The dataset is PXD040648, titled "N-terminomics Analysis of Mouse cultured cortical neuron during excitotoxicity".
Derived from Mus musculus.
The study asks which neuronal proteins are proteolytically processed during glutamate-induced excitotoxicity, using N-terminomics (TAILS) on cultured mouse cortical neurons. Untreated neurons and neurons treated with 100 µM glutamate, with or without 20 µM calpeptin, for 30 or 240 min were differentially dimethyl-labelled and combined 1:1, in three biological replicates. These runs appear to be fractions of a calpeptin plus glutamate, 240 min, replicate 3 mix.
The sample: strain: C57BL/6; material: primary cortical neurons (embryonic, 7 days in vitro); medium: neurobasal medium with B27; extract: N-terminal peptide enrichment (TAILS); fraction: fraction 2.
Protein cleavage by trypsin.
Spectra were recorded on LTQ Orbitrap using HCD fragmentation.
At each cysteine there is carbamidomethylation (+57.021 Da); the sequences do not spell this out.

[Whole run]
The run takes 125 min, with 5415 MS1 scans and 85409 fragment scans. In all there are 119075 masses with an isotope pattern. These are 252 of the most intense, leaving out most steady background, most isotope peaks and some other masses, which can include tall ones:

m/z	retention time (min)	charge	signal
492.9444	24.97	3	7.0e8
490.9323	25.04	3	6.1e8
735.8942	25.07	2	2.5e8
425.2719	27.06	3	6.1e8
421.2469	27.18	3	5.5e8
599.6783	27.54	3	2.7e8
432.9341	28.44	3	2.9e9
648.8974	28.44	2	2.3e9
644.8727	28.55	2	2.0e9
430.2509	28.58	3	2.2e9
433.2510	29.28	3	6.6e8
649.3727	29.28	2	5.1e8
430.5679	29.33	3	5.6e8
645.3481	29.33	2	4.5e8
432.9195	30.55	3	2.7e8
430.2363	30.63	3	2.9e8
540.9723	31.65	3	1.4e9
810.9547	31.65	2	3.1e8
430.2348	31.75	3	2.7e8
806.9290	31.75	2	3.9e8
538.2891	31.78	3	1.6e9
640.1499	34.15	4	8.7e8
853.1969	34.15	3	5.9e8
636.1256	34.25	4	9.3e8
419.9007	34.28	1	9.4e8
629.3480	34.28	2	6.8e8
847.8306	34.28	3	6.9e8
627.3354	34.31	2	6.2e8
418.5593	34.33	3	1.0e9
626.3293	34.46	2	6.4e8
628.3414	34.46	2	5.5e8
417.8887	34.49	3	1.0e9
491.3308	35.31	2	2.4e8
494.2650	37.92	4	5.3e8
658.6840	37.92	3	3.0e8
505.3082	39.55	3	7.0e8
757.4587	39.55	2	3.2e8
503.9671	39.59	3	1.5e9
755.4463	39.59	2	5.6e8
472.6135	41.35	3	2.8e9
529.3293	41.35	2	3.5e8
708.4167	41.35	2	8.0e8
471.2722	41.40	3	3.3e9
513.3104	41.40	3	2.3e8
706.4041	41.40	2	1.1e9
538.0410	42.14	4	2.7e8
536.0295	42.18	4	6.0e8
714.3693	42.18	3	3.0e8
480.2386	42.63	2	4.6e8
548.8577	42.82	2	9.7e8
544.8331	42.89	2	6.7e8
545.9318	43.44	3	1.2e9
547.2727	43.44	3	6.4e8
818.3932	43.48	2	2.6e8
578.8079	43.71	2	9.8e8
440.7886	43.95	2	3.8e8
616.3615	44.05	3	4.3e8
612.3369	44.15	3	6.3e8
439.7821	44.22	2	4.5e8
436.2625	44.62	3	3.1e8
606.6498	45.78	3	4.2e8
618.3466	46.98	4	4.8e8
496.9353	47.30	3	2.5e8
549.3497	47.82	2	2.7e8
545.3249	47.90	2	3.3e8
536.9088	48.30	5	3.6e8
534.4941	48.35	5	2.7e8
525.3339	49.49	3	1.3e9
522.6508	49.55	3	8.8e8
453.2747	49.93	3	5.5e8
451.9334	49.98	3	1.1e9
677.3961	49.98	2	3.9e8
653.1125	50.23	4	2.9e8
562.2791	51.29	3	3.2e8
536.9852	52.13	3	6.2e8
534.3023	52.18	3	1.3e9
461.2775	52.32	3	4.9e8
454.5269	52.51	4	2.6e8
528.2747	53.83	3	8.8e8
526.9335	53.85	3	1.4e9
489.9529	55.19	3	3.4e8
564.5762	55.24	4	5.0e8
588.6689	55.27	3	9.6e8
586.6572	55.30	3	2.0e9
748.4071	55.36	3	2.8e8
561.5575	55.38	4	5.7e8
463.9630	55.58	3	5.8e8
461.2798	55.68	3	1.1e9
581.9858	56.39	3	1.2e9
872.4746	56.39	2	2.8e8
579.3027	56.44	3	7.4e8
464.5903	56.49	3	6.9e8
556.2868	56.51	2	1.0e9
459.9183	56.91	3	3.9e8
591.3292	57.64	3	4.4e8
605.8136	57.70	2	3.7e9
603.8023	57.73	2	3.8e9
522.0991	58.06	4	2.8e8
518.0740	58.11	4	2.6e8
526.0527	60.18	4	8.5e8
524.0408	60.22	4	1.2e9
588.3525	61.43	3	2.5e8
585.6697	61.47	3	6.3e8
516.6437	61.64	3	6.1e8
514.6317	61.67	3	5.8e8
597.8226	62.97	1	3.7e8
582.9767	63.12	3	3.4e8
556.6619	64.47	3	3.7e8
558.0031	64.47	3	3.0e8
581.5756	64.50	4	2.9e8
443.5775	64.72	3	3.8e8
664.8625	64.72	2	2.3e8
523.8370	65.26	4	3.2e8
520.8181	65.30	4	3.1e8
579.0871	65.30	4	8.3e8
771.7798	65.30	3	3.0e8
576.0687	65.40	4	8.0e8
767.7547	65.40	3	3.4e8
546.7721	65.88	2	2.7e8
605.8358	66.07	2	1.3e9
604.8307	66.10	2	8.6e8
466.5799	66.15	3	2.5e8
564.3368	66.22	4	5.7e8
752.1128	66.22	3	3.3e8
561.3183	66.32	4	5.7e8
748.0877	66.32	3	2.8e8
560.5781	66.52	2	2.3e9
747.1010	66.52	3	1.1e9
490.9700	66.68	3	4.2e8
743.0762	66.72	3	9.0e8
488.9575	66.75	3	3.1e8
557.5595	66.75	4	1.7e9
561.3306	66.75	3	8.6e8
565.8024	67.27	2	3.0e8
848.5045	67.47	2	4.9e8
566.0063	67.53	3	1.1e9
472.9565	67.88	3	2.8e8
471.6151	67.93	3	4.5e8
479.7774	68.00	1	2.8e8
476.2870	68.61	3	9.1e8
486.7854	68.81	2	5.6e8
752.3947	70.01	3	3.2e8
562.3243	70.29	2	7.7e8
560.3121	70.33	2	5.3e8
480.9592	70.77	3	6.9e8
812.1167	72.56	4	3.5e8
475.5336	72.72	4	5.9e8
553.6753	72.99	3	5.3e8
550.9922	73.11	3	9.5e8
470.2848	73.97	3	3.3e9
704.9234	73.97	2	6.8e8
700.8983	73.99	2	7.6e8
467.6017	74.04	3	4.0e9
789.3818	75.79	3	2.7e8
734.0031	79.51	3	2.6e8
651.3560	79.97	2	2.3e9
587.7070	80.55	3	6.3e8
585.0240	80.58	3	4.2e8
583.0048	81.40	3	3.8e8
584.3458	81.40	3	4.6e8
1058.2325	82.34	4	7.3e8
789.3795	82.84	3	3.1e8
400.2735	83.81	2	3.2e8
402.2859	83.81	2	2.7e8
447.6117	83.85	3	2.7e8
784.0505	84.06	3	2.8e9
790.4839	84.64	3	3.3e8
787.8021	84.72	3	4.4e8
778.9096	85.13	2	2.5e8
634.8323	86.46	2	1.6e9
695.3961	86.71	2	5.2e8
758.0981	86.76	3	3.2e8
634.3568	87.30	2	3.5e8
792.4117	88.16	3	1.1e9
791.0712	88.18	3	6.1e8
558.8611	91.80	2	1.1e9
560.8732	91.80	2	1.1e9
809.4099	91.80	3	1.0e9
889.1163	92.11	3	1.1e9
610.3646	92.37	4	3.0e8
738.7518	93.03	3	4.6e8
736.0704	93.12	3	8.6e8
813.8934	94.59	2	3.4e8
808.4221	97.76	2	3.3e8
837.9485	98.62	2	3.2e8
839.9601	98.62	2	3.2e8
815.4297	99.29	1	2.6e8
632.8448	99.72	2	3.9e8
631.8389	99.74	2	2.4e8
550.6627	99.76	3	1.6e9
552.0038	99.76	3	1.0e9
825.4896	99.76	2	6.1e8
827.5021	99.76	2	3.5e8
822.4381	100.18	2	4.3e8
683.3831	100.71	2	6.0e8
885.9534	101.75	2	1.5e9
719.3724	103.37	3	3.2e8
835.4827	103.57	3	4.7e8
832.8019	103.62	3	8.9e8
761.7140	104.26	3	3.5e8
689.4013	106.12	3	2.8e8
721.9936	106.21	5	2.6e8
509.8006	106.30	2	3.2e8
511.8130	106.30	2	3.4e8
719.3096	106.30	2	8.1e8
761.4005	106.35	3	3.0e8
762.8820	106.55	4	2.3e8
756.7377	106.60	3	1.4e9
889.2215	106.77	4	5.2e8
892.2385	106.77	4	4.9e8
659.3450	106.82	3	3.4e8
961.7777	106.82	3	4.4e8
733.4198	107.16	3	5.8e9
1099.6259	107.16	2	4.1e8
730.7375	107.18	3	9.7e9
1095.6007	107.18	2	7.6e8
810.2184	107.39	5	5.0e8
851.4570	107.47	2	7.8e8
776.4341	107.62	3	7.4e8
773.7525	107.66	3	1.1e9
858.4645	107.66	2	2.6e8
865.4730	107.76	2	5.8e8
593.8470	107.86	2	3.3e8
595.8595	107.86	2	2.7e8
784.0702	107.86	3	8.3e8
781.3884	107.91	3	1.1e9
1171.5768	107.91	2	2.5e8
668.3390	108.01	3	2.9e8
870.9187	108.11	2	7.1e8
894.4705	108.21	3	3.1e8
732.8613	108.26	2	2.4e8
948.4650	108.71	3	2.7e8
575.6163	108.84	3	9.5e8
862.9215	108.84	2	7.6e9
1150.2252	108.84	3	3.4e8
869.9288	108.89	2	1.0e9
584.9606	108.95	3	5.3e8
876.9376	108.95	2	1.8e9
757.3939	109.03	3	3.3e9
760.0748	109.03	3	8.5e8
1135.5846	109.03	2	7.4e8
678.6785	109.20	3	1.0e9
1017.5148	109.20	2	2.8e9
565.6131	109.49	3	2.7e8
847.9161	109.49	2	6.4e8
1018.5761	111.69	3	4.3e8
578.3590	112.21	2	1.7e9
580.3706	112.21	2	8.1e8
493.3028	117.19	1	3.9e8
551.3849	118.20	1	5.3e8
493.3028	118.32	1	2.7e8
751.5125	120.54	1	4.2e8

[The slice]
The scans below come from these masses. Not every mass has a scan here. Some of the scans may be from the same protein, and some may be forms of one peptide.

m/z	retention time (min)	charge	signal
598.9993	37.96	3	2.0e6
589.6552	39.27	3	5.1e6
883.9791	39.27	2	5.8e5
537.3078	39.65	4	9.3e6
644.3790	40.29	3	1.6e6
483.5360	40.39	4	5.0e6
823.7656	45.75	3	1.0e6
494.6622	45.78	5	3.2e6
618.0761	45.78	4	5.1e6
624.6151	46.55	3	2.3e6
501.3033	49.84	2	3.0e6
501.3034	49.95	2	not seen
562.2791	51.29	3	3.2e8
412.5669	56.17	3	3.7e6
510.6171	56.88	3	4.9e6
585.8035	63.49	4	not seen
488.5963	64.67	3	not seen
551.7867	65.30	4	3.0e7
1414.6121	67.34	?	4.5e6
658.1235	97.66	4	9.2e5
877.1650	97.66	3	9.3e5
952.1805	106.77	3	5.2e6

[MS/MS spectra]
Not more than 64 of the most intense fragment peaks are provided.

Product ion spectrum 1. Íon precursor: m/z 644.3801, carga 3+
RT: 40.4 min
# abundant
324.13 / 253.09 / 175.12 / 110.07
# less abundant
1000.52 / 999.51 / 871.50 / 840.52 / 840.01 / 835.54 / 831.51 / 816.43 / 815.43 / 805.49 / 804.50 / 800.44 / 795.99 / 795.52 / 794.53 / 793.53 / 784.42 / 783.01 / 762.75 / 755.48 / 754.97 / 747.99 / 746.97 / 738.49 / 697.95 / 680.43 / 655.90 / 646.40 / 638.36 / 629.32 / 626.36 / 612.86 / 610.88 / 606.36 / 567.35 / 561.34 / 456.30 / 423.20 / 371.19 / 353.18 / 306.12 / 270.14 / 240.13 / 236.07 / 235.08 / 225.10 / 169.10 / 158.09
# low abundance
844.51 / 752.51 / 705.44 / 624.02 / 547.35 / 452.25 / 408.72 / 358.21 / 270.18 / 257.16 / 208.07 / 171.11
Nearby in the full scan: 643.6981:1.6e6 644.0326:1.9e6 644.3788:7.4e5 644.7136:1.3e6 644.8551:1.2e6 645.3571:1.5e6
Leading candidate: DHAVVVGVYRPPPK(me2)VK(me2)N (very low)
Protein: rRNA 2'-O-methyltransferase fibrillarin (Fbl, P35550), if the peptide is right
Peak identities:
| m/z | ion |
|---|---|
| 110.07 | imm H |
| 225.10 | a2 |
| 235.08 | b2-H2O |
| 253.09 | b2 |
| 270.18 | AVV internal |
| 306.12 | b3-H2O |
| 324.13 | b3 |
| 423.20 | b4 |
| 655.90 | y11++ |
| 705.44 | y12++ |
| 738.49 | y6 |
| 754.97 | y13++ |
| 795.99 | y14-NH3++ |
| 804.50 | y14++ |
| 831.51 | y15-NH3++ |
| 835.54 | y7 |
| 840.01 | y15++ |
| 840.52 | y15++ isotope |

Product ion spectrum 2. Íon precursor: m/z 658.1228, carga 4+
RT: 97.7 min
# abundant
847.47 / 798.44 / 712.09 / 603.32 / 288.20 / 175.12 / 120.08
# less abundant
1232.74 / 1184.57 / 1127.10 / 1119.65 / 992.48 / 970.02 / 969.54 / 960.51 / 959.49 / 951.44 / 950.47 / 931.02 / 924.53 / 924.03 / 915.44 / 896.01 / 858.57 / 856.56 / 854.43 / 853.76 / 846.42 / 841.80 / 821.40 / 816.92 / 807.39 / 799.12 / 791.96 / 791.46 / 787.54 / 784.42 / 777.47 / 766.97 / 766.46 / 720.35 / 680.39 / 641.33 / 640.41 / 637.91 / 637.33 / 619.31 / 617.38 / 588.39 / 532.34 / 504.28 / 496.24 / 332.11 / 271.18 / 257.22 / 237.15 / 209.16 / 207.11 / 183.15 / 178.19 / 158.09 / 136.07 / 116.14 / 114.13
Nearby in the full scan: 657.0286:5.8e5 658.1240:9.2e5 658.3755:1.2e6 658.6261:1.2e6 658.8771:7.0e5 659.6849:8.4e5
Leading candidate: (me2+4)-GFGSDLK(me2+4)NSQEAVLK(me2+4)LQDWELR (high)
Protein: Tyrosine-protein kinase Fer (Fer, P70451)
Peak identities:
| m/z | ion |
|---|---|
| 120.08 | imm F |
| 158.09 | y1-NH3 |
| 175.12 | y1 |
| 209.16 | a2 |
| 237.15 | b2 |
| 271.18 | y2-NH3 |
| 288.20 | y2 |
| 496.24 | b5 |
| 603.32 | y4 |
| 641.33 | b12-NH3++ |
| 712.09 | y17+++ |
| 798.44 | y20+++ |
| 846.42 | y6 |
| 847.47 | y21+++ |
| 931.02 | y15++ |
| 959.49 | y7 |
| 1119.65 | y8 |
| 1232.74 | y9 |

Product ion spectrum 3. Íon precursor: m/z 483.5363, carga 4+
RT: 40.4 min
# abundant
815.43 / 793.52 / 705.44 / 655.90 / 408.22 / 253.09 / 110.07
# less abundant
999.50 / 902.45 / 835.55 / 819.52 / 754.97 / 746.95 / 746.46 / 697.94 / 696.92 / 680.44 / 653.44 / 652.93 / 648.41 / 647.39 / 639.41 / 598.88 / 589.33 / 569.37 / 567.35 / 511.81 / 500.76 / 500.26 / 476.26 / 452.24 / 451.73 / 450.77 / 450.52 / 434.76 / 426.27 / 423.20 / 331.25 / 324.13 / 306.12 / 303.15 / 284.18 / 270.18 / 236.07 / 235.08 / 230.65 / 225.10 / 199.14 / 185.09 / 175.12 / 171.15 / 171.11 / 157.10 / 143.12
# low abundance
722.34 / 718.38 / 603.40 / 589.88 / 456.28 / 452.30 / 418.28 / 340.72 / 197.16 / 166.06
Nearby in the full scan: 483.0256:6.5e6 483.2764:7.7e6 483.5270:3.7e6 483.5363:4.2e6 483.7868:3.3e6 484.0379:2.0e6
Leading candidate: DHAVVVGVYRPPPK(me2)VK(me2)N (very low)
Protein: rRNA 2'-O-methyltransferase fibrillarin (Fbl, P35550), if the peptide is right
Peak identities:
| m/z | ion |
|---|---|
| 110.07 | imm H |
| 225.10 | a2 |
| 235.08 | b2-H2O |
| 253.09 | b2 |
| 270.18 | AVV internal |
| 306.12 | b3-H2O |
| 324.13 | b3 |
| 418.28 | y7++ |
| 423.20 | b4 |
| 476.26 | GVYR internal |
| 647.39 | y11-NH3++ |
| 655.90 | y11++ |
| 696.92 | y12-NH3++ |
| 705.44 | y12++ |
| 746.46 | y13-NH3++ |
| 754.97 | y13++ |
| 835.55 | y7 |

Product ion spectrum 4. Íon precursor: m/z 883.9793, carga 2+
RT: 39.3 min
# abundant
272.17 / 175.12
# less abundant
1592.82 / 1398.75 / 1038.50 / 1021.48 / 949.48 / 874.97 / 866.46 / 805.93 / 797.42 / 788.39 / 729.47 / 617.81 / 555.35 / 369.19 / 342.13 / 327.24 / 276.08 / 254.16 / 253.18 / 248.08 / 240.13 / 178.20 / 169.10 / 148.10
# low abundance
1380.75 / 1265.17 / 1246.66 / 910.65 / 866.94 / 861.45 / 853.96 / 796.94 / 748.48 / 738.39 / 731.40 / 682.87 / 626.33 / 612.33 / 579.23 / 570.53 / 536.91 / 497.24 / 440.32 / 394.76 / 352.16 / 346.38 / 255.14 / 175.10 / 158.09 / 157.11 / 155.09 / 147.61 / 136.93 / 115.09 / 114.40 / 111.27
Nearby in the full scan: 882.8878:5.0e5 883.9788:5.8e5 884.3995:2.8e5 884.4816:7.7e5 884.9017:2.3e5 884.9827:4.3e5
Leading candidate: RPDQQLQGDGK(me2)LIDR (high)
Protein: SERPINE1 mRNA-binding protein 1 (Serbp1, Q9CY58)
Peak identities:
| m/z | ion |
|---|---|
| 157.11 | y1-H2O |
| 158.09 | y1-NH3 |
| 175.12 | y1 |
| 254.16 | b2 |
| 327.24 | GK(me2)L internal |
| 352.16 | b3-NH3 |
| 369.19 | b3 |
| 440.32 | GK(me2)LI internal |
| 497.24 | b4 |
| 617.81 | b11-NH3++ |
| 626.33 | b11++ |
| 682.87 | b12++ |
| 729.47 | y6 |
| 738.39 | b6 |
| 788.39 | b14-NH3++ |
| 796.94 | b14++ |
| 797.42 | y14-NH3++ |
| 805.93 | y14++ |
| 866.46 | b7 |
| 874.97 | prec-H2O++ |
| 1021.48 | b9-NH3 |
| 1038.50 | b9 |
| 1380.75 | y12-H2O |
| 1398.75 | y12 |
| 1592.82 | b14 |

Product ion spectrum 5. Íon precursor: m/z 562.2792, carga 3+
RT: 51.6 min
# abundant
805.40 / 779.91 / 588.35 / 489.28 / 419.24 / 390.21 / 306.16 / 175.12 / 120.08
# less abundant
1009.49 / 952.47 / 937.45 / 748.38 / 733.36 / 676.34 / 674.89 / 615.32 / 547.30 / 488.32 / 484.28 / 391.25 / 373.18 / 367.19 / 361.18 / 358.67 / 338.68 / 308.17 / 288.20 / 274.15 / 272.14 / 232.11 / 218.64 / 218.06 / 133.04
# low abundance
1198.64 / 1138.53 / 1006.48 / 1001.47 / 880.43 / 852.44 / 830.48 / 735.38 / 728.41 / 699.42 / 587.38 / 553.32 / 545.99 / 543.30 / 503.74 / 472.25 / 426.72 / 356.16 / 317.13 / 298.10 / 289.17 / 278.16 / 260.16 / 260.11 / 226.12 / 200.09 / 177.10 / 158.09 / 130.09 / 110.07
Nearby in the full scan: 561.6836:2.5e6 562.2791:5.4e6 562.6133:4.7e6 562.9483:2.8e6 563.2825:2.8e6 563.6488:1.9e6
Leading candidate: no peptide assigned

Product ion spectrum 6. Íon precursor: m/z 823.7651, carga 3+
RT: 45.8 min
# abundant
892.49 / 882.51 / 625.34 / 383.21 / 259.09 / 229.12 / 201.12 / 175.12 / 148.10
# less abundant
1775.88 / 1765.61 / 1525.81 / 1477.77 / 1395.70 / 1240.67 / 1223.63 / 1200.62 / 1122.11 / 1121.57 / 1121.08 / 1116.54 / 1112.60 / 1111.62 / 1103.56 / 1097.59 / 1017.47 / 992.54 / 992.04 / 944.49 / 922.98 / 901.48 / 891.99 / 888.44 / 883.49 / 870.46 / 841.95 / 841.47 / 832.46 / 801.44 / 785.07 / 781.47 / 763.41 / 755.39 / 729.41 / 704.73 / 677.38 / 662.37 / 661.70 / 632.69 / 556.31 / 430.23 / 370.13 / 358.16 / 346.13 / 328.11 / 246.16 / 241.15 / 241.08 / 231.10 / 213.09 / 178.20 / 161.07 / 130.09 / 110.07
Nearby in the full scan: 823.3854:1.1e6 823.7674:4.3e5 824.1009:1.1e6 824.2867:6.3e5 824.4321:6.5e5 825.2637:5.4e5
Leading candidate: VEEESITK(me2)GDLETQTK(me2)LEHAR (high)
Protein: CAP-GLY domain containing linker protein 1 (Clip1, D3Z2Z1)
Peak identities:
| m/z | ion |
|---|---|
| 110.07 | imm H |
| 175.12 | y1 |
| 201.12 | a2 |
| 213.09 | ET-H2O internal |
| 229.12 | b2 |
| 231.10 | ET internal |
| 241.08 | EE-H2O internal |
| 246.16 | y2 |
| 259.09 | EE internal |
| 328.11 | EES-H2O internal |
| 346.13 | EES internal |
| 358.16 | b3 |
| 383.21 | y3 |
| 430.23 | TK(me2)GD internal |
| 556.31 | y9++ |
| 625.34 | y5 |
| 677.38 | y11++ |
| 763.41 | y13++ |
| 781.47 | y6 |
| 832.46 | y14-H2O++ |
| 841.47 | y14++ |
| 882.51 | y7 |
| 883.49 | y15-NH3++ |
| 891.99 | y15++ |
| 892.49 | y15++ isotope |
| 922.98 | b16++ |
| 944.49 | b8 |
| 992.04 | y17++ |
| 992.54 | y17++ isotope |
| 1103.56 | b19-H2O++ |
| 1111.62 | y9 |
| 1116.54 | b10 |
| 1121.08 | y19++ |
| 1223.63 | y10-NH3 |
| 1240.67 | y10 |
| 1525.81 | y13 |

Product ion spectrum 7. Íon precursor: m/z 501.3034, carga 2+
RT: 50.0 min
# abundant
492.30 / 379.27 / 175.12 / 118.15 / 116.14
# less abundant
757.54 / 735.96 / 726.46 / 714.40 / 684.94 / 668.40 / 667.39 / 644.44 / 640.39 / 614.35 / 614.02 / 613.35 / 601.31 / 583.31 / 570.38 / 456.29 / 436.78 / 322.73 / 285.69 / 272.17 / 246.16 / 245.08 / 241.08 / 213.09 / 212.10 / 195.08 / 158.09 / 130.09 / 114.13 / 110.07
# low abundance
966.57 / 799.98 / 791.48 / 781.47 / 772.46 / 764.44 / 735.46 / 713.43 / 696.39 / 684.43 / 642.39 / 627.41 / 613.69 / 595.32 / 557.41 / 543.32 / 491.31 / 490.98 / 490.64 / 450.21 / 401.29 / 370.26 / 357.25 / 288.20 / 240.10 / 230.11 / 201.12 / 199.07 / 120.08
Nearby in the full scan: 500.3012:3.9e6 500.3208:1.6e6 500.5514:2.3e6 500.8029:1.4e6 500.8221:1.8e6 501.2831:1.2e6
Leading candidate: EDLSK(me2)IIR (high)
Protein: Protein FAM98B (Fam98b, Q80VD1)
Peak identities:
| m/z | ion |
|---|---|
| 158.09 | y1-NH3 |
| 175.12 | y1 |
| 201.12 | LS internal |
| 245.08 | b2 |
| 288.20 | y2 |
| 322.73 | y5++ |
| 357.25 | LSK(me2) internal |
| 370.26 | y6-H2O++ |
| 379.27 | y6++ |
| 401.29 | y3 |
| 436.78 | y7++ |
| 492.30 | prec-H2O++ |
| 557.41 | y4 |
| 583.31 | b5-H2O |
| 644.44 | y5 |
| 696.39 | b6-H2O |
| 714.40 | b6 |

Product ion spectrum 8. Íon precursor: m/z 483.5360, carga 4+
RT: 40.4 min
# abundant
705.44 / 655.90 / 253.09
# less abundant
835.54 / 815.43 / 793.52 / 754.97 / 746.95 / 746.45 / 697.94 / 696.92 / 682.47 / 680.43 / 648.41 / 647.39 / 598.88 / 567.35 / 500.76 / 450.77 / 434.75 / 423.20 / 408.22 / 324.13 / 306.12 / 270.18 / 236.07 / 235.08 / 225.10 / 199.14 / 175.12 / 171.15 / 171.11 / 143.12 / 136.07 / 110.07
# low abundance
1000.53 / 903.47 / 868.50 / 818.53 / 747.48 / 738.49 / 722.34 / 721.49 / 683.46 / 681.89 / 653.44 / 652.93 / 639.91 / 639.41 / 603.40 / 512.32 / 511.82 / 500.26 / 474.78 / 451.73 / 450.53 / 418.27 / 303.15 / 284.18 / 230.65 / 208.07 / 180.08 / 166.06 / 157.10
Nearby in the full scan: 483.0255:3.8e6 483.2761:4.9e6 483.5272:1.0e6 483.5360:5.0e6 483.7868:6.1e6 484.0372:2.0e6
Leading candidate: DHAVVVGVYRPPPK(me2)VK(me2)N (very low)
Protein: rRNA 2'-O-methyltransferase fibrillarin (Fbl, P35550), if the peptide is right
Peak identities:
| m/z | ion |
|---|---|
| 110.07 | imm H |
| 136.07 | imm Y |
| 143.12 | AV-CO internal |
| 157.10 | VG internal |
| 171.11 | AV internal |
| 171.15 | VV-CO internal |
| 199.14 | VV internal |
| 225.10 | a2 |
| 235.08 | b2-H2O |
| 253.09 | b2 |
| 270.18 | AVV internal |
| 306.12 | b3-H2O |
| 324.13 | b3 |
| 418.27 | y7++ |
| 423.20 | b4 |
| 647.39 | y11-NH3++ |
| 655.90 | y11++ |
| 696.92 | y12-NH3++ |
| 705.44 | y12++ |
| 738.49 | y6 |
| 746.45 | y13-NH3++ |
| 746.95 | y13-NH3++ isotope |
| 754.97 | y13++ |
| 835.54 | y7 |

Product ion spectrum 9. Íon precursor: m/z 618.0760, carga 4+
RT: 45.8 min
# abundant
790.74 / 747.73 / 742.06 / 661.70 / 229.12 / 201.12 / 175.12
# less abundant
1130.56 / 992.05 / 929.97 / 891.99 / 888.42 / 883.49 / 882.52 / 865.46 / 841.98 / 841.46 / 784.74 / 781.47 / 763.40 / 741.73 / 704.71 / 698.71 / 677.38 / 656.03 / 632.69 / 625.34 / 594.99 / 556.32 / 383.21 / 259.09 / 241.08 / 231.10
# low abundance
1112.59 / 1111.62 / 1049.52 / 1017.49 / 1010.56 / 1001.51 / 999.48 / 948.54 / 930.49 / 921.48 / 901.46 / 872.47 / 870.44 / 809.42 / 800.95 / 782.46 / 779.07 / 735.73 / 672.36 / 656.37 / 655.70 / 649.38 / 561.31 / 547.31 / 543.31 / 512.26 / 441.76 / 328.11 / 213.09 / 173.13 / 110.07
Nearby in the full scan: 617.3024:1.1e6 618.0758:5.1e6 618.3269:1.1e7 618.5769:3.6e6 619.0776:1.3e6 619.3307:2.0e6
Same neutral mass as scan 6, at another charge and at about the same time. Shared peaks include that scan's y7, y9, y9++, y11++, y13++, y14++, y15++ and y17++.
Leading candidate: VEEESITK(me2)GDLETQTK(me2)LEHAR (high)
Protein: CAP-GLY domain containing linker protein 1 (Clip1, D3Z2Z1)
Peak identities:
| m/z | ion |
|---|---|
| 110.07 | imm H |
| 175.12 | y1 |
| 201.12 | a2 |
| 213.09 | ET-H2O internal |
| 229.12 | b2 |
| 231.10 | ET internal |
| 241.08 | EE-H2O internal |
| 259.09 | EE internal |
| 383.21 | y3 |
| 441.76 | y7++ |
| 512.26 | y4 |
| 547.31 | y9-H2O++ |
| 556.32 | y9++ |
| 561.31 | y14+++ |
| 594.99 | y15+++ |
| 625.34 | y5 |
| 632.69 | y16+++ |
| 661.70 | y17+++ |
| 677.38 | y11++ |
| 704.71 | y18+++ |
| 742.06 | b19+++ |
| 747.73 | y19+++ |
| 763.40 | y13++ |
| 781.47 | y6 |
| 790.74 | y20+++ |
| 841.46 | y14++ |
| 882.52 | y7 |
| 891.99 | y15++ |
| 948.54 | y16++ |
| 992.05 | y17++ |
| 1001.51 | b9 |
| 1010.56 | y8 |
| 1111.62 | y9 |

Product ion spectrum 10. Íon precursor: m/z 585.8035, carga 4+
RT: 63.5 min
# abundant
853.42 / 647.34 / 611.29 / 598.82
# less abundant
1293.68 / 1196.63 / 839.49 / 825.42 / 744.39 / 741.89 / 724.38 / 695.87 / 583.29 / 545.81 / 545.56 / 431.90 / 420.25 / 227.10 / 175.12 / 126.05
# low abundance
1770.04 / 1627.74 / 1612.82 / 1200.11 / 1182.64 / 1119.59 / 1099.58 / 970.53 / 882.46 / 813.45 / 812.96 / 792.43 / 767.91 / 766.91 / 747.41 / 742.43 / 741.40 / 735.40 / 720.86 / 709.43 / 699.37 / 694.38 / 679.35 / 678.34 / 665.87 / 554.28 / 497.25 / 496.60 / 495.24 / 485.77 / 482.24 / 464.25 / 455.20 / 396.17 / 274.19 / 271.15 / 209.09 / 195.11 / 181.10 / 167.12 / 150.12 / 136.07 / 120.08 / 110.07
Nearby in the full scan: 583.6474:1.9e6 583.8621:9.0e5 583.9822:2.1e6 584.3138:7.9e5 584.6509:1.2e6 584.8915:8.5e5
Leading candidate: GGRPNEIEPPPPEMPPWQK(me2)R (high)
Protein: Protein FAM98B (Fam98b, Q80VD1) (or a close relative)
Peak identities:
| m/z | ion |
|---|---|
| 167.12 | PP-CO internal |
| 175.12 | y1 |
| 195.11 | PP internal |
| 209.09 | EP-H2O internal |
| 227.10 | EP internal |
| 271.15 | b3 |
| 420.25 | y6++ |
| 431.90 | y10+++ |
| 455.20 | PPEM internal |
| 464.25 | y11+++ |
| 482.24 | b5 |
| 485.77 | y7++ |
| 496.60 | y12+++ |
| 583.29 | a6 |
| 598.82 | y9++ |
| 611.29 | b6 |
| 647.34 | y10++ |
| 695.87 | y11++ |
| 724.38 | b7 |
| 735.40 | y12-H2O++ |
| 742.43 | y5 |
| 744.39 | y12++ |
| 825.42 | a8 |
| 839.49 | y6 |
| 853.42 | b8 |
| 970.53 | y7 |
| 1099.58 | y8 |
| 1196.63 | y9 |
| 1293.68 | y10 |

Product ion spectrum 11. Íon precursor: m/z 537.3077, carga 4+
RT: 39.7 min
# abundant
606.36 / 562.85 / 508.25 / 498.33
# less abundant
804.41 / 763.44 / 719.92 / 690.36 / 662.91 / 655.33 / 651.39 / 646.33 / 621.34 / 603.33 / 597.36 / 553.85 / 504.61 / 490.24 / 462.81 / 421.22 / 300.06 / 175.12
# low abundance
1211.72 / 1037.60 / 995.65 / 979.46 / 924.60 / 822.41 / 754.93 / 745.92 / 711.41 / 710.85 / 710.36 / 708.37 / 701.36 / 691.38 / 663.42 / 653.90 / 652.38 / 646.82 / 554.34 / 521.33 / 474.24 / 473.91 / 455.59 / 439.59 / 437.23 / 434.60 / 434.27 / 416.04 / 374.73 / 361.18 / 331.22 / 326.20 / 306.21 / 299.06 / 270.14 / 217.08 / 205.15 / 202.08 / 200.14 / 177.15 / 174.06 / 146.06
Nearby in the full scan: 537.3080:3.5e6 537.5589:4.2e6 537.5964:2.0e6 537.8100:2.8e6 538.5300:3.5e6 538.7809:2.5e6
Leading candidate: (me2+4)-TASESISNLSEAGSVK(me2+4)K(me2+4)GER (high)
Protein: CAP-GLY domain containing linker protein 1 (Clip1, D3Z2Z1)
Peak identities:
| m/z | ion |
|---|---|
| 175.12 | y1 |
| 177.15 | a2 |
| 202.08 | SN internal |
| 205.15 | b2 |
| 217.08 | SE internal |
| 361.18 | y3 |
| 421.22 | b4 |
| 462.81 | y8++ |
| 490.24 | b5-H2O |
| 498.33 | y9++ |
| 508.25 | b5 |
| 521.33 | y4 |
| 553.85 | y10-H2O++ |
| 554.34 | y10-NH3++ |
| 562.85 | y10++ |
| 597.36 | y11-H2O++ |
| 603.33 | b6-H2O |
| 606.36 | y11++ |
| 621.34 | b6 |
| 653.90 | y12-H2O++ |
| 662.91 | y12++ |
| 690.36 | b7-H2O |
| 708.37 | b7 |
| 711.41 | y13-NH3++ |
| 719.92 | y13++ |
| 754.93 | y14-NH3++ |
| 763.44 | y14++ |
| 804.41 | b8-H2O |
| 822.41 | b8 |
| 924.60 | y8 |
| 995.65 | y9 |
| 1211.72 | y11 |

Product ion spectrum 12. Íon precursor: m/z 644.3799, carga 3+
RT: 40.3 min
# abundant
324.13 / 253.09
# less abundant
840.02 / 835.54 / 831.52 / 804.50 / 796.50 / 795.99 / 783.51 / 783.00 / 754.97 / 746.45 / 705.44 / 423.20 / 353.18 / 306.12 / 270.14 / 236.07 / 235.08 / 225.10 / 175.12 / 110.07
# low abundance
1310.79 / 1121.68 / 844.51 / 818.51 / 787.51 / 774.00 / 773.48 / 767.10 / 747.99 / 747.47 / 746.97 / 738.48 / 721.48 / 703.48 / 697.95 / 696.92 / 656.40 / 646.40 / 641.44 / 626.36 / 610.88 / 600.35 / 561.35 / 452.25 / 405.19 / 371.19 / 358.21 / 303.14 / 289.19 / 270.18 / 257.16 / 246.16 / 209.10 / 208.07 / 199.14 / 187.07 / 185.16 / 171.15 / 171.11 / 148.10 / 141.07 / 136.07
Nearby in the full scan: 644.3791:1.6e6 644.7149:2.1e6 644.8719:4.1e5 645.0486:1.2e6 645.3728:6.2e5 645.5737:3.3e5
Leading candidate: DHAVVVGVYRPPPK(me2)VK(me2)N (high)
Protein: rRNA 2'-O-methyltransferase fibrillarin (Fbl, P35550)
Peak identities:
| m/z | ion |
|---|---|
| 110.07 | imm H |
| 136.07 | imm Y |
| 171.11 | AV internal |
| 171.15 | VV-CO internal |
| 199.14 | VV internal |
| 209.10 | HA internal |
| 225.10 | a2 |
| 235.08 | b2-H2O |
| 253.09 | b2 |
| 270.18 | AVV internal |
| 289.19 | y2 |
| 306.12 | b3-H2O |
| 324.13 | b3 |
| 405.19 | b4-H2O |
| 423.20 | b4 |
| 641.44 | y5 |
| 696.92 | y12-NH3++ |
| 705.44 | y12++ |
| 738.48 | y6 |
| 746.45 | y13-NH3++ |
| 754.97 | y13++ |
| 795.99 | y14-NH3++ |
| 804.50 | y14++ |
| 818.51 | y7-NH3 |
| 831.52 | y15-NH3++ |
| 835.54 | y7 |
| 840.02 | y15++ |
| 1310.79 | y11 |

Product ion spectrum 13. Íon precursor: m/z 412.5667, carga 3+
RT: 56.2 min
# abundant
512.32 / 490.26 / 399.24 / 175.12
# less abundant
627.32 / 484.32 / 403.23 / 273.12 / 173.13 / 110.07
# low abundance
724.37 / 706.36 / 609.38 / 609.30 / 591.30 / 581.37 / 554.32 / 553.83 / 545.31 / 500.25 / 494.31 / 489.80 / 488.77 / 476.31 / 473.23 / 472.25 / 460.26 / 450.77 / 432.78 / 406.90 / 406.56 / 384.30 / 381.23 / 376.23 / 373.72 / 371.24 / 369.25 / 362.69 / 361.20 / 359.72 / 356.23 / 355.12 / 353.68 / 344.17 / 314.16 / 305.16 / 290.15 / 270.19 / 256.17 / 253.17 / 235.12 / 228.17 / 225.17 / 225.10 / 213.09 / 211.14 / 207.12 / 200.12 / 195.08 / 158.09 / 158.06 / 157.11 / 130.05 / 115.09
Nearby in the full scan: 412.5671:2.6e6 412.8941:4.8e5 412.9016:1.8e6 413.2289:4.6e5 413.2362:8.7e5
Leading candidate: (ac)-SIRLPHSIDR (very high)
Protein: Rho guanine nucleotide exchange factor 11 (Arhgef11, Q68FM7)
Peak identities:
| m/z | ion |
|---|---|
| 110.07 | imm H |
| 130.05 | b1 |
| 157.11 | y1-H2O |
| 158.09 | y1-NH3 |
| 175.12 | y1 |
| 200.12 | b3++ |
| 207.12 | PH-CO internal |
| 211.14 | LP internal |
| 225.10 | HS internal |
| 235.12 | PH internal |
| 270.19 | IR internal |
| 273.12 | y2-NH3 |
| 290.15 | y2 |
| 305.16 | y5-H2O++ |
| 314.16 | y5++ |
| 353.68 | y6-H2O++ |
| 362.69 | y6++ |
| 371.24 | a3 |
| 373.72 | b6++ |
| 381.23 | b3-H2O |
| 399.24 | b3 |
| 403.23 | y3 |
| 406.56 | prec-H2O+++ |
| 406.90 | prec-H2O+++ isotope |
| 472.25 | y4-H2O |
| 473.23 | y4-NH3 |
| 484.32 | a4 |
| 488.77 | y8-NH3++ |
| 490.26 | y4 |
| 494.31 | b4-H2O |
| 512.32 | b4 |
| 545.31 | y9-NH3++ |
| 553.83 | y9++ |
| 581.37 | a5 |
| 609.38 | b5 |
| 627.32 | y5 |
| 706.36 | y6-H2O |
| 724.37 | y6 |

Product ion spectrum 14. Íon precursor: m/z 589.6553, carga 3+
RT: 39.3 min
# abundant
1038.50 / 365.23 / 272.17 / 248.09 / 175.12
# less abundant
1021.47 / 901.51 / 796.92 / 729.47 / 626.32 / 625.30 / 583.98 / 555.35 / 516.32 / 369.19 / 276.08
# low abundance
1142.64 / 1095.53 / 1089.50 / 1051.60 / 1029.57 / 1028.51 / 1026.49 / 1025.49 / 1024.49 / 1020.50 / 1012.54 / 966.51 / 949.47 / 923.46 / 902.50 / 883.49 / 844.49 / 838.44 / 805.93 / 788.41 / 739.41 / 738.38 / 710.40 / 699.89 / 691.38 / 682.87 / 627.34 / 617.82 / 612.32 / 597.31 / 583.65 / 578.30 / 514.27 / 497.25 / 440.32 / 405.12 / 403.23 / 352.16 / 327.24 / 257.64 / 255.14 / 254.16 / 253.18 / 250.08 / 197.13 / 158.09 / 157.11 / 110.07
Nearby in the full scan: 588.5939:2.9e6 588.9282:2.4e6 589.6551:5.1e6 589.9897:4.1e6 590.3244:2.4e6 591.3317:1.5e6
Same neutral mass as scan 4, in a different charge state and at about the same time. The peaks in common include scan 4's b6, b9, b11++, b12++, b14++, y1, y6 and y14++.
Leading candidate: RPDQQLQGDGK(me2)LIDR (high)
Protein: SERPINE1 mRNA-binding protein 1 (Serbp1, Q9CY58)
Peak identities:
| m/z | ion |
|---|---|
| 157.11 | y1-H2O |
| 158.09 | y1-NH3 |
| 175.12 | y1 |
| 254.16 | b2 |
| 327.24 | GK(me2)L internal |
| 352.16 | b3-NH3 |
| 365.23 | y6++ |
| 369.19 | b3 |
| 403.23 | y3 |
| 440.32 | GK(me2)LI internal |
| 497.25 | b4 |
| 516.32 | y4 |
| 583.65 | prec-H2O+++ |
| 583.98 | prec-NH3+++ |
| 597.31 | a5 |
| 617.82 | b11-NH3++ |
| 625.30 | b5 |
| 626.32 | b11++ |
| 627.34 | y11-NH3++ |
| 682.87 | b12++ |
| 691.38 | y12-NH3++ |
| 699.89 | y12++ |
| 729.47 | y6 |
| 738.38 | b6 |
| 739.41 | b13++ |
| 788.41 | b14-NH3++ |
| 796.92 | b14++ |
| 805.93 | y14++ |
| 844.49 | y7 |
| 883.49 | y8-H2O |
| 901.51 | y8 |
| 923.46 | b8 |
| 1012.54 | y9-NH3 |
| 1020.50 | b9-H2O |
| 1021.47 | b9-NH3 |
| 1029.57 | y9 |
| 1038.50 | b9 |
| 1095.53 | b10 |
| 1142.64 | y10 |

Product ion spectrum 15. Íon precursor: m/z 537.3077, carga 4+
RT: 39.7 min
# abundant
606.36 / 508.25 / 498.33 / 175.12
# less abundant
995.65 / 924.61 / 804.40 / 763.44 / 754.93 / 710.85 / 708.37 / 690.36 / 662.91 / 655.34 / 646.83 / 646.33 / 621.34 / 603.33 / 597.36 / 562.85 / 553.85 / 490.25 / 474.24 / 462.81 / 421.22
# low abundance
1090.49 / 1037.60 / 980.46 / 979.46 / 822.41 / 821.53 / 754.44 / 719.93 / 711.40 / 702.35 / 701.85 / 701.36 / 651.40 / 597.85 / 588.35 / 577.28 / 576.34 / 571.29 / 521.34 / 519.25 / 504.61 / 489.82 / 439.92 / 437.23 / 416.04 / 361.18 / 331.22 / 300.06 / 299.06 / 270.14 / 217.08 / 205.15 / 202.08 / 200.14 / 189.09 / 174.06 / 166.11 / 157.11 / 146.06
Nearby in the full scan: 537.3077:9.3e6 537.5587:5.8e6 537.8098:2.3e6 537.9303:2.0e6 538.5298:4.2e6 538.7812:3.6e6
The same precursor as scan 11 and at about the same time. Shared peaks include that scan's y8++, y9, y9++, y10++, y11++, y12++, y13++ and y14++.
Leading candidate: (me2+4)-TASESISNLSEAGSVK(me2+4)K(me2+4)GER (high)
Protein: CAP-GLY domain containing linker protein 1 (Clip1, D3Z2Z1)
Peak identities:
| m/z | ion |
|---|---|
| 157.11 | y1-H2O |
| 175.12 | y1 |
| 189.09 | SE-CO internal |
| 202.08 | SN internal |
| 205.15 | b2 |
| 217.08 | SE internal |
| 361.18 | y3 |
| 421.22 | b4 |
| 462.81 | y8++ |
| 490.25 | b5-H2O |
| 498.33 | y9++ |
| 508.25 | b5 |
| 521.34 | y4 |
| 553.85 | y10-H2O++ |
| 562.85 | y10++ |
| 597.36 | y11-H2O++ |
| 597.85 | y11-NH3++ |
| 603.33 | b6-H2O |
| 606.36 | y11++ |
| 621.34 | b6 |
| 662.91 | y12++ |
| 690.36 | b7-H2O |
| 708.37 | b7 |
| 711.40 | y13-NH3++ |
| 719.93 | y13++ |
| 754.44 | y14-H2O++ |
| 754.93 | y14-NH3++ |
| 763.44 | y14++ |
| 804.40 | b8-H2O |
| 822.41 | b8 |
| 924.61 | y8 |
| 995.65 | y9 |

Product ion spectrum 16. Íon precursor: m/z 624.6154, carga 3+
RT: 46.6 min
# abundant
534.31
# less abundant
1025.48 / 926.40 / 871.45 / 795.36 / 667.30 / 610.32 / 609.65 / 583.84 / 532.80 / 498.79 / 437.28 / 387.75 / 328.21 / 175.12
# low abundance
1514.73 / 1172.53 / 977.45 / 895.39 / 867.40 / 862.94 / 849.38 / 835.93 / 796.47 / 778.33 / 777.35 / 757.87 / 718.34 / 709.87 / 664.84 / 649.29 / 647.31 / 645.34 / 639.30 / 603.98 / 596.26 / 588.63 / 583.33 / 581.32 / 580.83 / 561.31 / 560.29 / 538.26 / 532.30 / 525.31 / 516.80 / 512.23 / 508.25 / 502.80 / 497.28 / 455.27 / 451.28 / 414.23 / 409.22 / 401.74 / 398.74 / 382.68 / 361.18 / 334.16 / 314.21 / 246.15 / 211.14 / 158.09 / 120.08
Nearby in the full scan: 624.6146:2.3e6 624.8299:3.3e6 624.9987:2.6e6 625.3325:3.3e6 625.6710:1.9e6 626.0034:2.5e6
Leading candidate: (ac)-MRHEAPMQMASAQDAR (very high)
Protein: Ras-related protein Rab-3C (Rab3c, P62823)
Peak identities:
| m/z | ion |
|---|---|
| 158.09 | y1-NH3 |
| 175.12 | y1 |
| 246.15 | y2 |
| 334.16 | b5++ |
| 361.18 | y3 |
| 382.68 | b6++ |
| 512.23 | b8++ |
| 596.26 | b4 |
| 639.30 | a5 |
| 647.31 | y6 |
| 649.29 | b5-H2O |
| 667.30 | b5 |
| 718.34 | y7 |
| 849.38 | y8 |
| 867.40 | a7 |
| 895.39 | b7 |
| 977.45 | y9 |

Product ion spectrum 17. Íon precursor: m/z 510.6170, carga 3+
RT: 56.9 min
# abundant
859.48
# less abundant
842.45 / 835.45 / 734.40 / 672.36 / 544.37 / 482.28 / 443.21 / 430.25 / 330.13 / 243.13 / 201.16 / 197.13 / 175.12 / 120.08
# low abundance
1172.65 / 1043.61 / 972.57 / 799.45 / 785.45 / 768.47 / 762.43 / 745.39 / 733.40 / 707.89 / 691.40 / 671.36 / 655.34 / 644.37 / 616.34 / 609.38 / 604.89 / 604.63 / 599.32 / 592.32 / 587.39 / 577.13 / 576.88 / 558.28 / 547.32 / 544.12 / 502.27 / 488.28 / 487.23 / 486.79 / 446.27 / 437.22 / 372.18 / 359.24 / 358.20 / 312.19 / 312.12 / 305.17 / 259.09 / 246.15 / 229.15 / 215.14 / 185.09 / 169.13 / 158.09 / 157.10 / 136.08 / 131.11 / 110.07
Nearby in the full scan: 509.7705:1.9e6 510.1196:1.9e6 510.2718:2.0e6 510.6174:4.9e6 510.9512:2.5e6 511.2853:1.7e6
Leading candidate: (me2)-SIEEAIPAVCK(me2)TR (high)
Protein: Platelet-derived growth factor subunit A (Pdgfa, P20033)
Peak identities:
| m/z | ion |
|---|---|
| 158.09 | y1-NH3 |
| 175.12 | y1 |
| 201.16 | a2 |
| 215.14 | IE-CO internal |
| 229.15 | b2 |
| 243.13 | IE internal |
| 259.09 | EE internal |
| 312.12 | EEA-H2O internal |
| 330.13 | EEA internal |
| 358.20 | b3 |
| 372.18 | IEE internal |
| 430.25 | y7++ |
| 443.21 | IEEA internal |
| 486.79 | y8++ |
| 487.23 | b4 |
| 558.28 | b5 |
| 592.32 | y4 |
| 671.36 | b6 |
| 691.40 | y5 |
| 707.89 | y12++ |
| 762.43 | y6 |
| 842.45 | y7-NH3 |
| 859.48 | y7 |
| 972.57 | y8 |
| 1043.61 | y9 |
| 1172.65 | y10 |

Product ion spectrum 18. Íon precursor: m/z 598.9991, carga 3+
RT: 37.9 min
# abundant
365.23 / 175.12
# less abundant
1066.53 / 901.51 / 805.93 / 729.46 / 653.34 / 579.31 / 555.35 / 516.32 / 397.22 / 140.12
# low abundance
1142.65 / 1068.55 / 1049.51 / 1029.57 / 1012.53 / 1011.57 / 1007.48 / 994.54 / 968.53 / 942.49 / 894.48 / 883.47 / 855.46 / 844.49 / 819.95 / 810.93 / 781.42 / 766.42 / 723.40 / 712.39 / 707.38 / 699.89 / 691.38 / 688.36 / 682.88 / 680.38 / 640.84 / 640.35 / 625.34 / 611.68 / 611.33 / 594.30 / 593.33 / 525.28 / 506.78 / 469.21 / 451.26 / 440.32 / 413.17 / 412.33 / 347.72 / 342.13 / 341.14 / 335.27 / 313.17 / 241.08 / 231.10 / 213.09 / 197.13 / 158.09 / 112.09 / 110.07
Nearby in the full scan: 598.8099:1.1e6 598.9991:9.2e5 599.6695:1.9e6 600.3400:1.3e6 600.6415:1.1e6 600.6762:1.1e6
Relative to scan 14, this peptide measures about 28.03 Da heavier. The peaks in common include scan 14's y6, y6++, y7, y8, y9, y10, y12++ and y14++. Shifted by that mass: scan 14's b3 to 397.22, b4 to 525.28, b5 to 653.34, b6 to 766.42, b9 to 1066.53.
Leading candidate: (me2)-RPDQQLQGDGK(me2)LIDR (high)
Protein: SERPINE1 mRNA-binding protein 1 (Serbp1, Q9CY58)
Peak identities:
| m/z | ion |
|---|---|
| 112.09 | imm R-NH3 |
| 158.09 | y1-NH3 |
| 175.12 | y1 |
| 213.09 | PD internal |
| 341.14 | PDQ internal |
| 365.23 | y6++ |
| 397.22 | b3 |
| 440.32 | GK(me2)LI internal |
| 451.26 | y8++ |
| 469.21 | PDQQ internal |
| 506.78 | y9-NH3++ |
| 516.32 | y4 |
| 525.28 | b4 |
| 593.33 | prec-NH3+++ |
| 625.34 | a5 |
| 640.35 | b11++ |
| 653.34 | b5 |
| 688.36 | b12-NH3++ |
| 691.38 | y12-NH3++ |
| 699.89 | y12++ |
| 729.46 | y6 |
| 766.42 | b6 |
| 805.93 | y14++ |
| 810.93 | b14++ |
| 844.49 | y7 |
| 894.48 | b7 |
| 901.51 | y8 |
| 1011.57 | y9-H2O |
| 1012.53 | y9-NH3 |
| 1029.57 | y9 |
| 1049.51 | b9-NH3 |
| 1066.53 | b9 |
| 1142.65 | y10 |

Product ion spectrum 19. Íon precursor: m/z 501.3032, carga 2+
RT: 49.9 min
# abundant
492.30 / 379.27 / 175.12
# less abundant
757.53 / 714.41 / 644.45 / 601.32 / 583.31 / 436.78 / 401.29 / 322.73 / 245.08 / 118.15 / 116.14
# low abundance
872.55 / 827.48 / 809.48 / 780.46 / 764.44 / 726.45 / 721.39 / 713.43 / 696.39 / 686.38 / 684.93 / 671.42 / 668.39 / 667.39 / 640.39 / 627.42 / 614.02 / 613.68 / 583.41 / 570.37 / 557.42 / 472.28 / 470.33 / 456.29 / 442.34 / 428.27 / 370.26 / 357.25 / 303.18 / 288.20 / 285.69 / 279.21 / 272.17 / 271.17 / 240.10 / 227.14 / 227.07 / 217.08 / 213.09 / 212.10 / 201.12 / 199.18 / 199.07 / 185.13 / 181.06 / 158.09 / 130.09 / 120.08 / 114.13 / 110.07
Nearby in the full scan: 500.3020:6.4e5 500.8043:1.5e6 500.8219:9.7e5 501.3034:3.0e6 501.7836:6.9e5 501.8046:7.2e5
Same precursor as scan 7 and at about the same time. Shared peaks include scan 7's y1, y2, y3, y4, y5, y5++, y6++ and y7++.
Leading candidate: EDLSK(me2)IIR (high)
Protein: Protein FAM98B (Fam98b, Q80VD1)
Peak identities:
| m/z | ion |
|---|---|
| 158.09 | y1-NH3 |
| 175.12 | y1 |
| 201.12 | LS internal |
| 217.08 | a2 |
| 227.07 | b2-H2O |
| 245.08 | b2 |
| 271.17 | y2-NH3 |
| 279.21 | y4++ |
| 288.20 | y2 |
| 322.73 | y5++ |
| 357.25 | LSK(me2) internal |
| 370.26 | y6-H2O++ |
| 379.27 | y6++ |
| 401.29 | y3 |
| 428.27 | y7-NH3++ |
| 436.78 | y7++ |
| 470.33 | LSK(me2)I internal |
| 472.28 | DLSK(me2) internal |
| 492.30 | prec-H2O++ |
| 557.42 | y4 |
| 583.31 | b5-H2O |
| 601.32 | b5 |
| 627.42 | y5-NH3 |
| 644.45 | y5 |
| 696.39 | b6-H2O |
| 714.41 | b6 |
| 757.53 | y6 |
| 809.48 | b7-H2O |
| 827.48 | b7 |
| 872.55 | y7 |

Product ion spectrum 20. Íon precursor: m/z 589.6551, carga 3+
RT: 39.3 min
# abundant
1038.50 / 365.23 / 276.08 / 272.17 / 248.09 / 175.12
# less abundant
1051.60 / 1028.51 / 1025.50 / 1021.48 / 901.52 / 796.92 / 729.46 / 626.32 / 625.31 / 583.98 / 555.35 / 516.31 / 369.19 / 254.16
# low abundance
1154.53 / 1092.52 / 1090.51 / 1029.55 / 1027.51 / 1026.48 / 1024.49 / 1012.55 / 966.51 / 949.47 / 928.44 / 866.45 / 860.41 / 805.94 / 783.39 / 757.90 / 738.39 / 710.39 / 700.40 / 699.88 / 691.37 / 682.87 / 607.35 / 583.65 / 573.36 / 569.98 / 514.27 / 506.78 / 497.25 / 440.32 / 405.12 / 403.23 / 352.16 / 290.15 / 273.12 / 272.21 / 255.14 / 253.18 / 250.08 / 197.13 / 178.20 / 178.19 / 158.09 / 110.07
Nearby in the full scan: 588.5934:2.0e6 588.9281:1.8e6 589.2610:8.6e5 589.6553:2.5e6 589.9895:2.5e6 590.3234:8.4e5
Same neutral mass as scan 4, in a different charge state and at about the same time. Shared peaks include scan 4's b6, b7, b9, b11++, b12++, y1, y6 and y14++.
Leading candidate: RPDQQLQGDGK(me2)LIDR (high)
Protein: SERPINE1 mRNA-binding protein 1 (Serbp1, Q9CY58)
Peak identities:
| m/z | ion |
|---|---|
| 158.09 | y1-NH3 |
| 175.12 | y1 |
| 254.16 | b2 |
| 273.12 | y2-NH3 |
| 290.15 | y2 |
| 352.16 | b3-NH3 |
| 365.23 | y6++ |
| 369.19 | b3 |
| 403.23 | y3 |
| 440.32 | GK(me2)LI internal |
| 497.25 | b4 |
| 506.78 | y9-NH3++ |
| 516.31 | y4 |
| 583.65 | prec-H2O+++ |
| 583.98 | prec-NH3+++ |
| 625.31 | b5 |
| 626.32 | b11++ |
| 682.87 | b12++ |
| 691.37 | y12-NH3++ |
| 699.88 | y12++ |
| 710.39 | a6 |
| 729.46 | y6 |
| 738.39 | b6 |
| 796.92 | b14++ |
| 805.94 | y14++ |
| 866.45 | b7 |
| 901.52 | y8 |
| 1012.55 | y9-NH3 |
| 1021.48 | b9-NH3 |
| 1029.55 | y9 |
| 1038.50 | b9 |

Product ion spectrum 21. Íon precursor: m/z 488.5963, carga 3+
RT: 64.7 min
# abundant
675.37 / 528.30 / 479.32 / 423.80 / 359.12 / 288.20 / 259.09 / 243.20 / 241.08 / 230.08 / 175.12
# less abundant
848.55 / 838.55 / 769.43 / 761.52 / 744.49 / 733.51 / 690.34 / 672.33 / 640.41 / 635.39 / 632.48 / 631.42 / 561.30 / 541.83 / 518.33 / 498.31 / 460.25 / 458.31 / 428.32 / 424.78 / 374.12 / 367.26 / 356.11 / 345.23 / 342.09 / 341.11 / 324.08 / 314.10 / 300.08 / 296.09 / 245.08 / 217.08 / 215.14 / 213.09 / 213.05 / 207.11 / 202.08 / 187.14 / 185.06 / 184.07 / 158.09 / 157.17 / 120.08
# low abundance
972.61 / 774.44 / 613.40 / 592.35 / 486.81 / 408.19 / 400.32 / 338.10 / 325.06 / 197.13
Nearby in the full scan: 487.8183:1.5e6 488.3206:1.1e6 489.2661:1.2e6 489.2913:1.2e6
Leading candidate: (me2)-K(me2)LDDFVETGDIR (high)
Protein: Lysosome membrane protein 2 (Scarb2, O35114)
Peak identities:
| m/z | ion |
|---|---|
| 120.08 | imm F |
| 157.17 | a1 |
| 158.09 | y1-NH3 |
| 175.12 | y1 |
| 288.20 | y2 |
| 460.25 | y4 |
| 528.30 | b4 |
| 561.30 | y5 |
| 672.33 | y6-H2O |
| 675.37 | b5 |
| 690.34 | y6 |
| 774.44 | b6 |

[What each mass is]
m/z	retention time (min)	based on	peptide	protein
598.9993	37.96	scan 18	(me2)-RPDQQLQGDGK(me2)LIDR	Serbp1
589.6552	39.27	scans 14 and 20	RPDQQLQGDGK(me2)LIDR	Serbp1
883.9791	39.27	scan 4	RPDQQLQGDGK(me2)LIDR	Serbp1
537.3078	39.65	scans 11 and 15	(me2+4)-TASESISNLSEAGSVK(me2+4)K(me2+4)GER	Clip1
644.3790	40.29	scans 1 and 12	DHAVVVGVYRPPPK(me2)VK(me2)N	Fbl
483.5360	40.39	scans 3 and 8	DHAVVVGVYRPPPK(me2)VK(me2)N (only a guess)	Fbl, if the peptide is right
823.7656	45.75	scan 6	VEEESITK(me2)GDLETQTK(me2)LEHAR	Clip1
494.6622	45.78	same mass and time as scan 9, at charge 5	VEEESITK(me2)GDLETQTK(me2)LEHAR	Clip1
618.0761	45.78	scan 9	VEEESITK(me2)GDLETQTK(me2)LEHAR	Clip1
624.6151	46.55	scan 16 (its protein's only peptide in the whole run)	(ac)-MRHEAPMQMASAQDAR	Rab3c (rests on one peptide)
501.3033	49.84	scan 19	EDLSK(me2)IIR	Fam98b
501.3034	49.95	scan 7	EDLSK(me2)IIR	Fam98b
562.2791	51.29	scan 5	unknown	-
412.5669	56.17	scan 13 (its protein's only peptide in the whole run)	(ac)-SIRLPHSIDR	Arhgef11 (rests on one peptide)
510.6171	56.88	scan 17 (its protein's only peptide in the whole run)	(me2)-SIEEAIPAVCK(me2)TR	Pdgfa (rests on one peptide)
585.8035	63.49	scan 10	GGRPNEIEPPPPEMPPWQK(me2)R	Fam98b (or a close relative)
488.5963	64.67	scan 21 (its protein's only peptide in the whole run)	(me2)-K(me2)LDDFVETGDIR	Scarb2 (rests on one peptide)
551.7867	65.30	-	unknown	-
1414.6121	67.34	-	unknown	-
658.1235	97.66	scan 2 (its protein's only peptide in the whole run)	(me2+4)-GFGSDLK(me2+4)NSQEAVLK(me2+4)LQDWELR	Fer (rests on one peptide)
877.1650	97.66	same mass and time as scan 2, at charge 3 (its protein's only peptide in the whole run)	(me2+4)-GFGSDLK(me2+4)NSQEAVLK(me2+4)LQDWELR	Fer (rests on one peptide)
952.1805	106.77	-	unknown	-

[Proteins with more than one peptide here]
- Scans 6, 9, 11 and 15: 2 peptides of CAP-GLY domain containing linker protein 1 (Clip1, D3Z2Z1). These scans cover residues 190-209 and 444-464 of its 1426 residues.
- Scans 7, 10 and 19: 2 peptides of Protein FAM98B (Fam98b, Q80VD1). These scans cover residues 276-283 and 309-328 of its 429 residues. 1 of the peptides could also come from a close relative.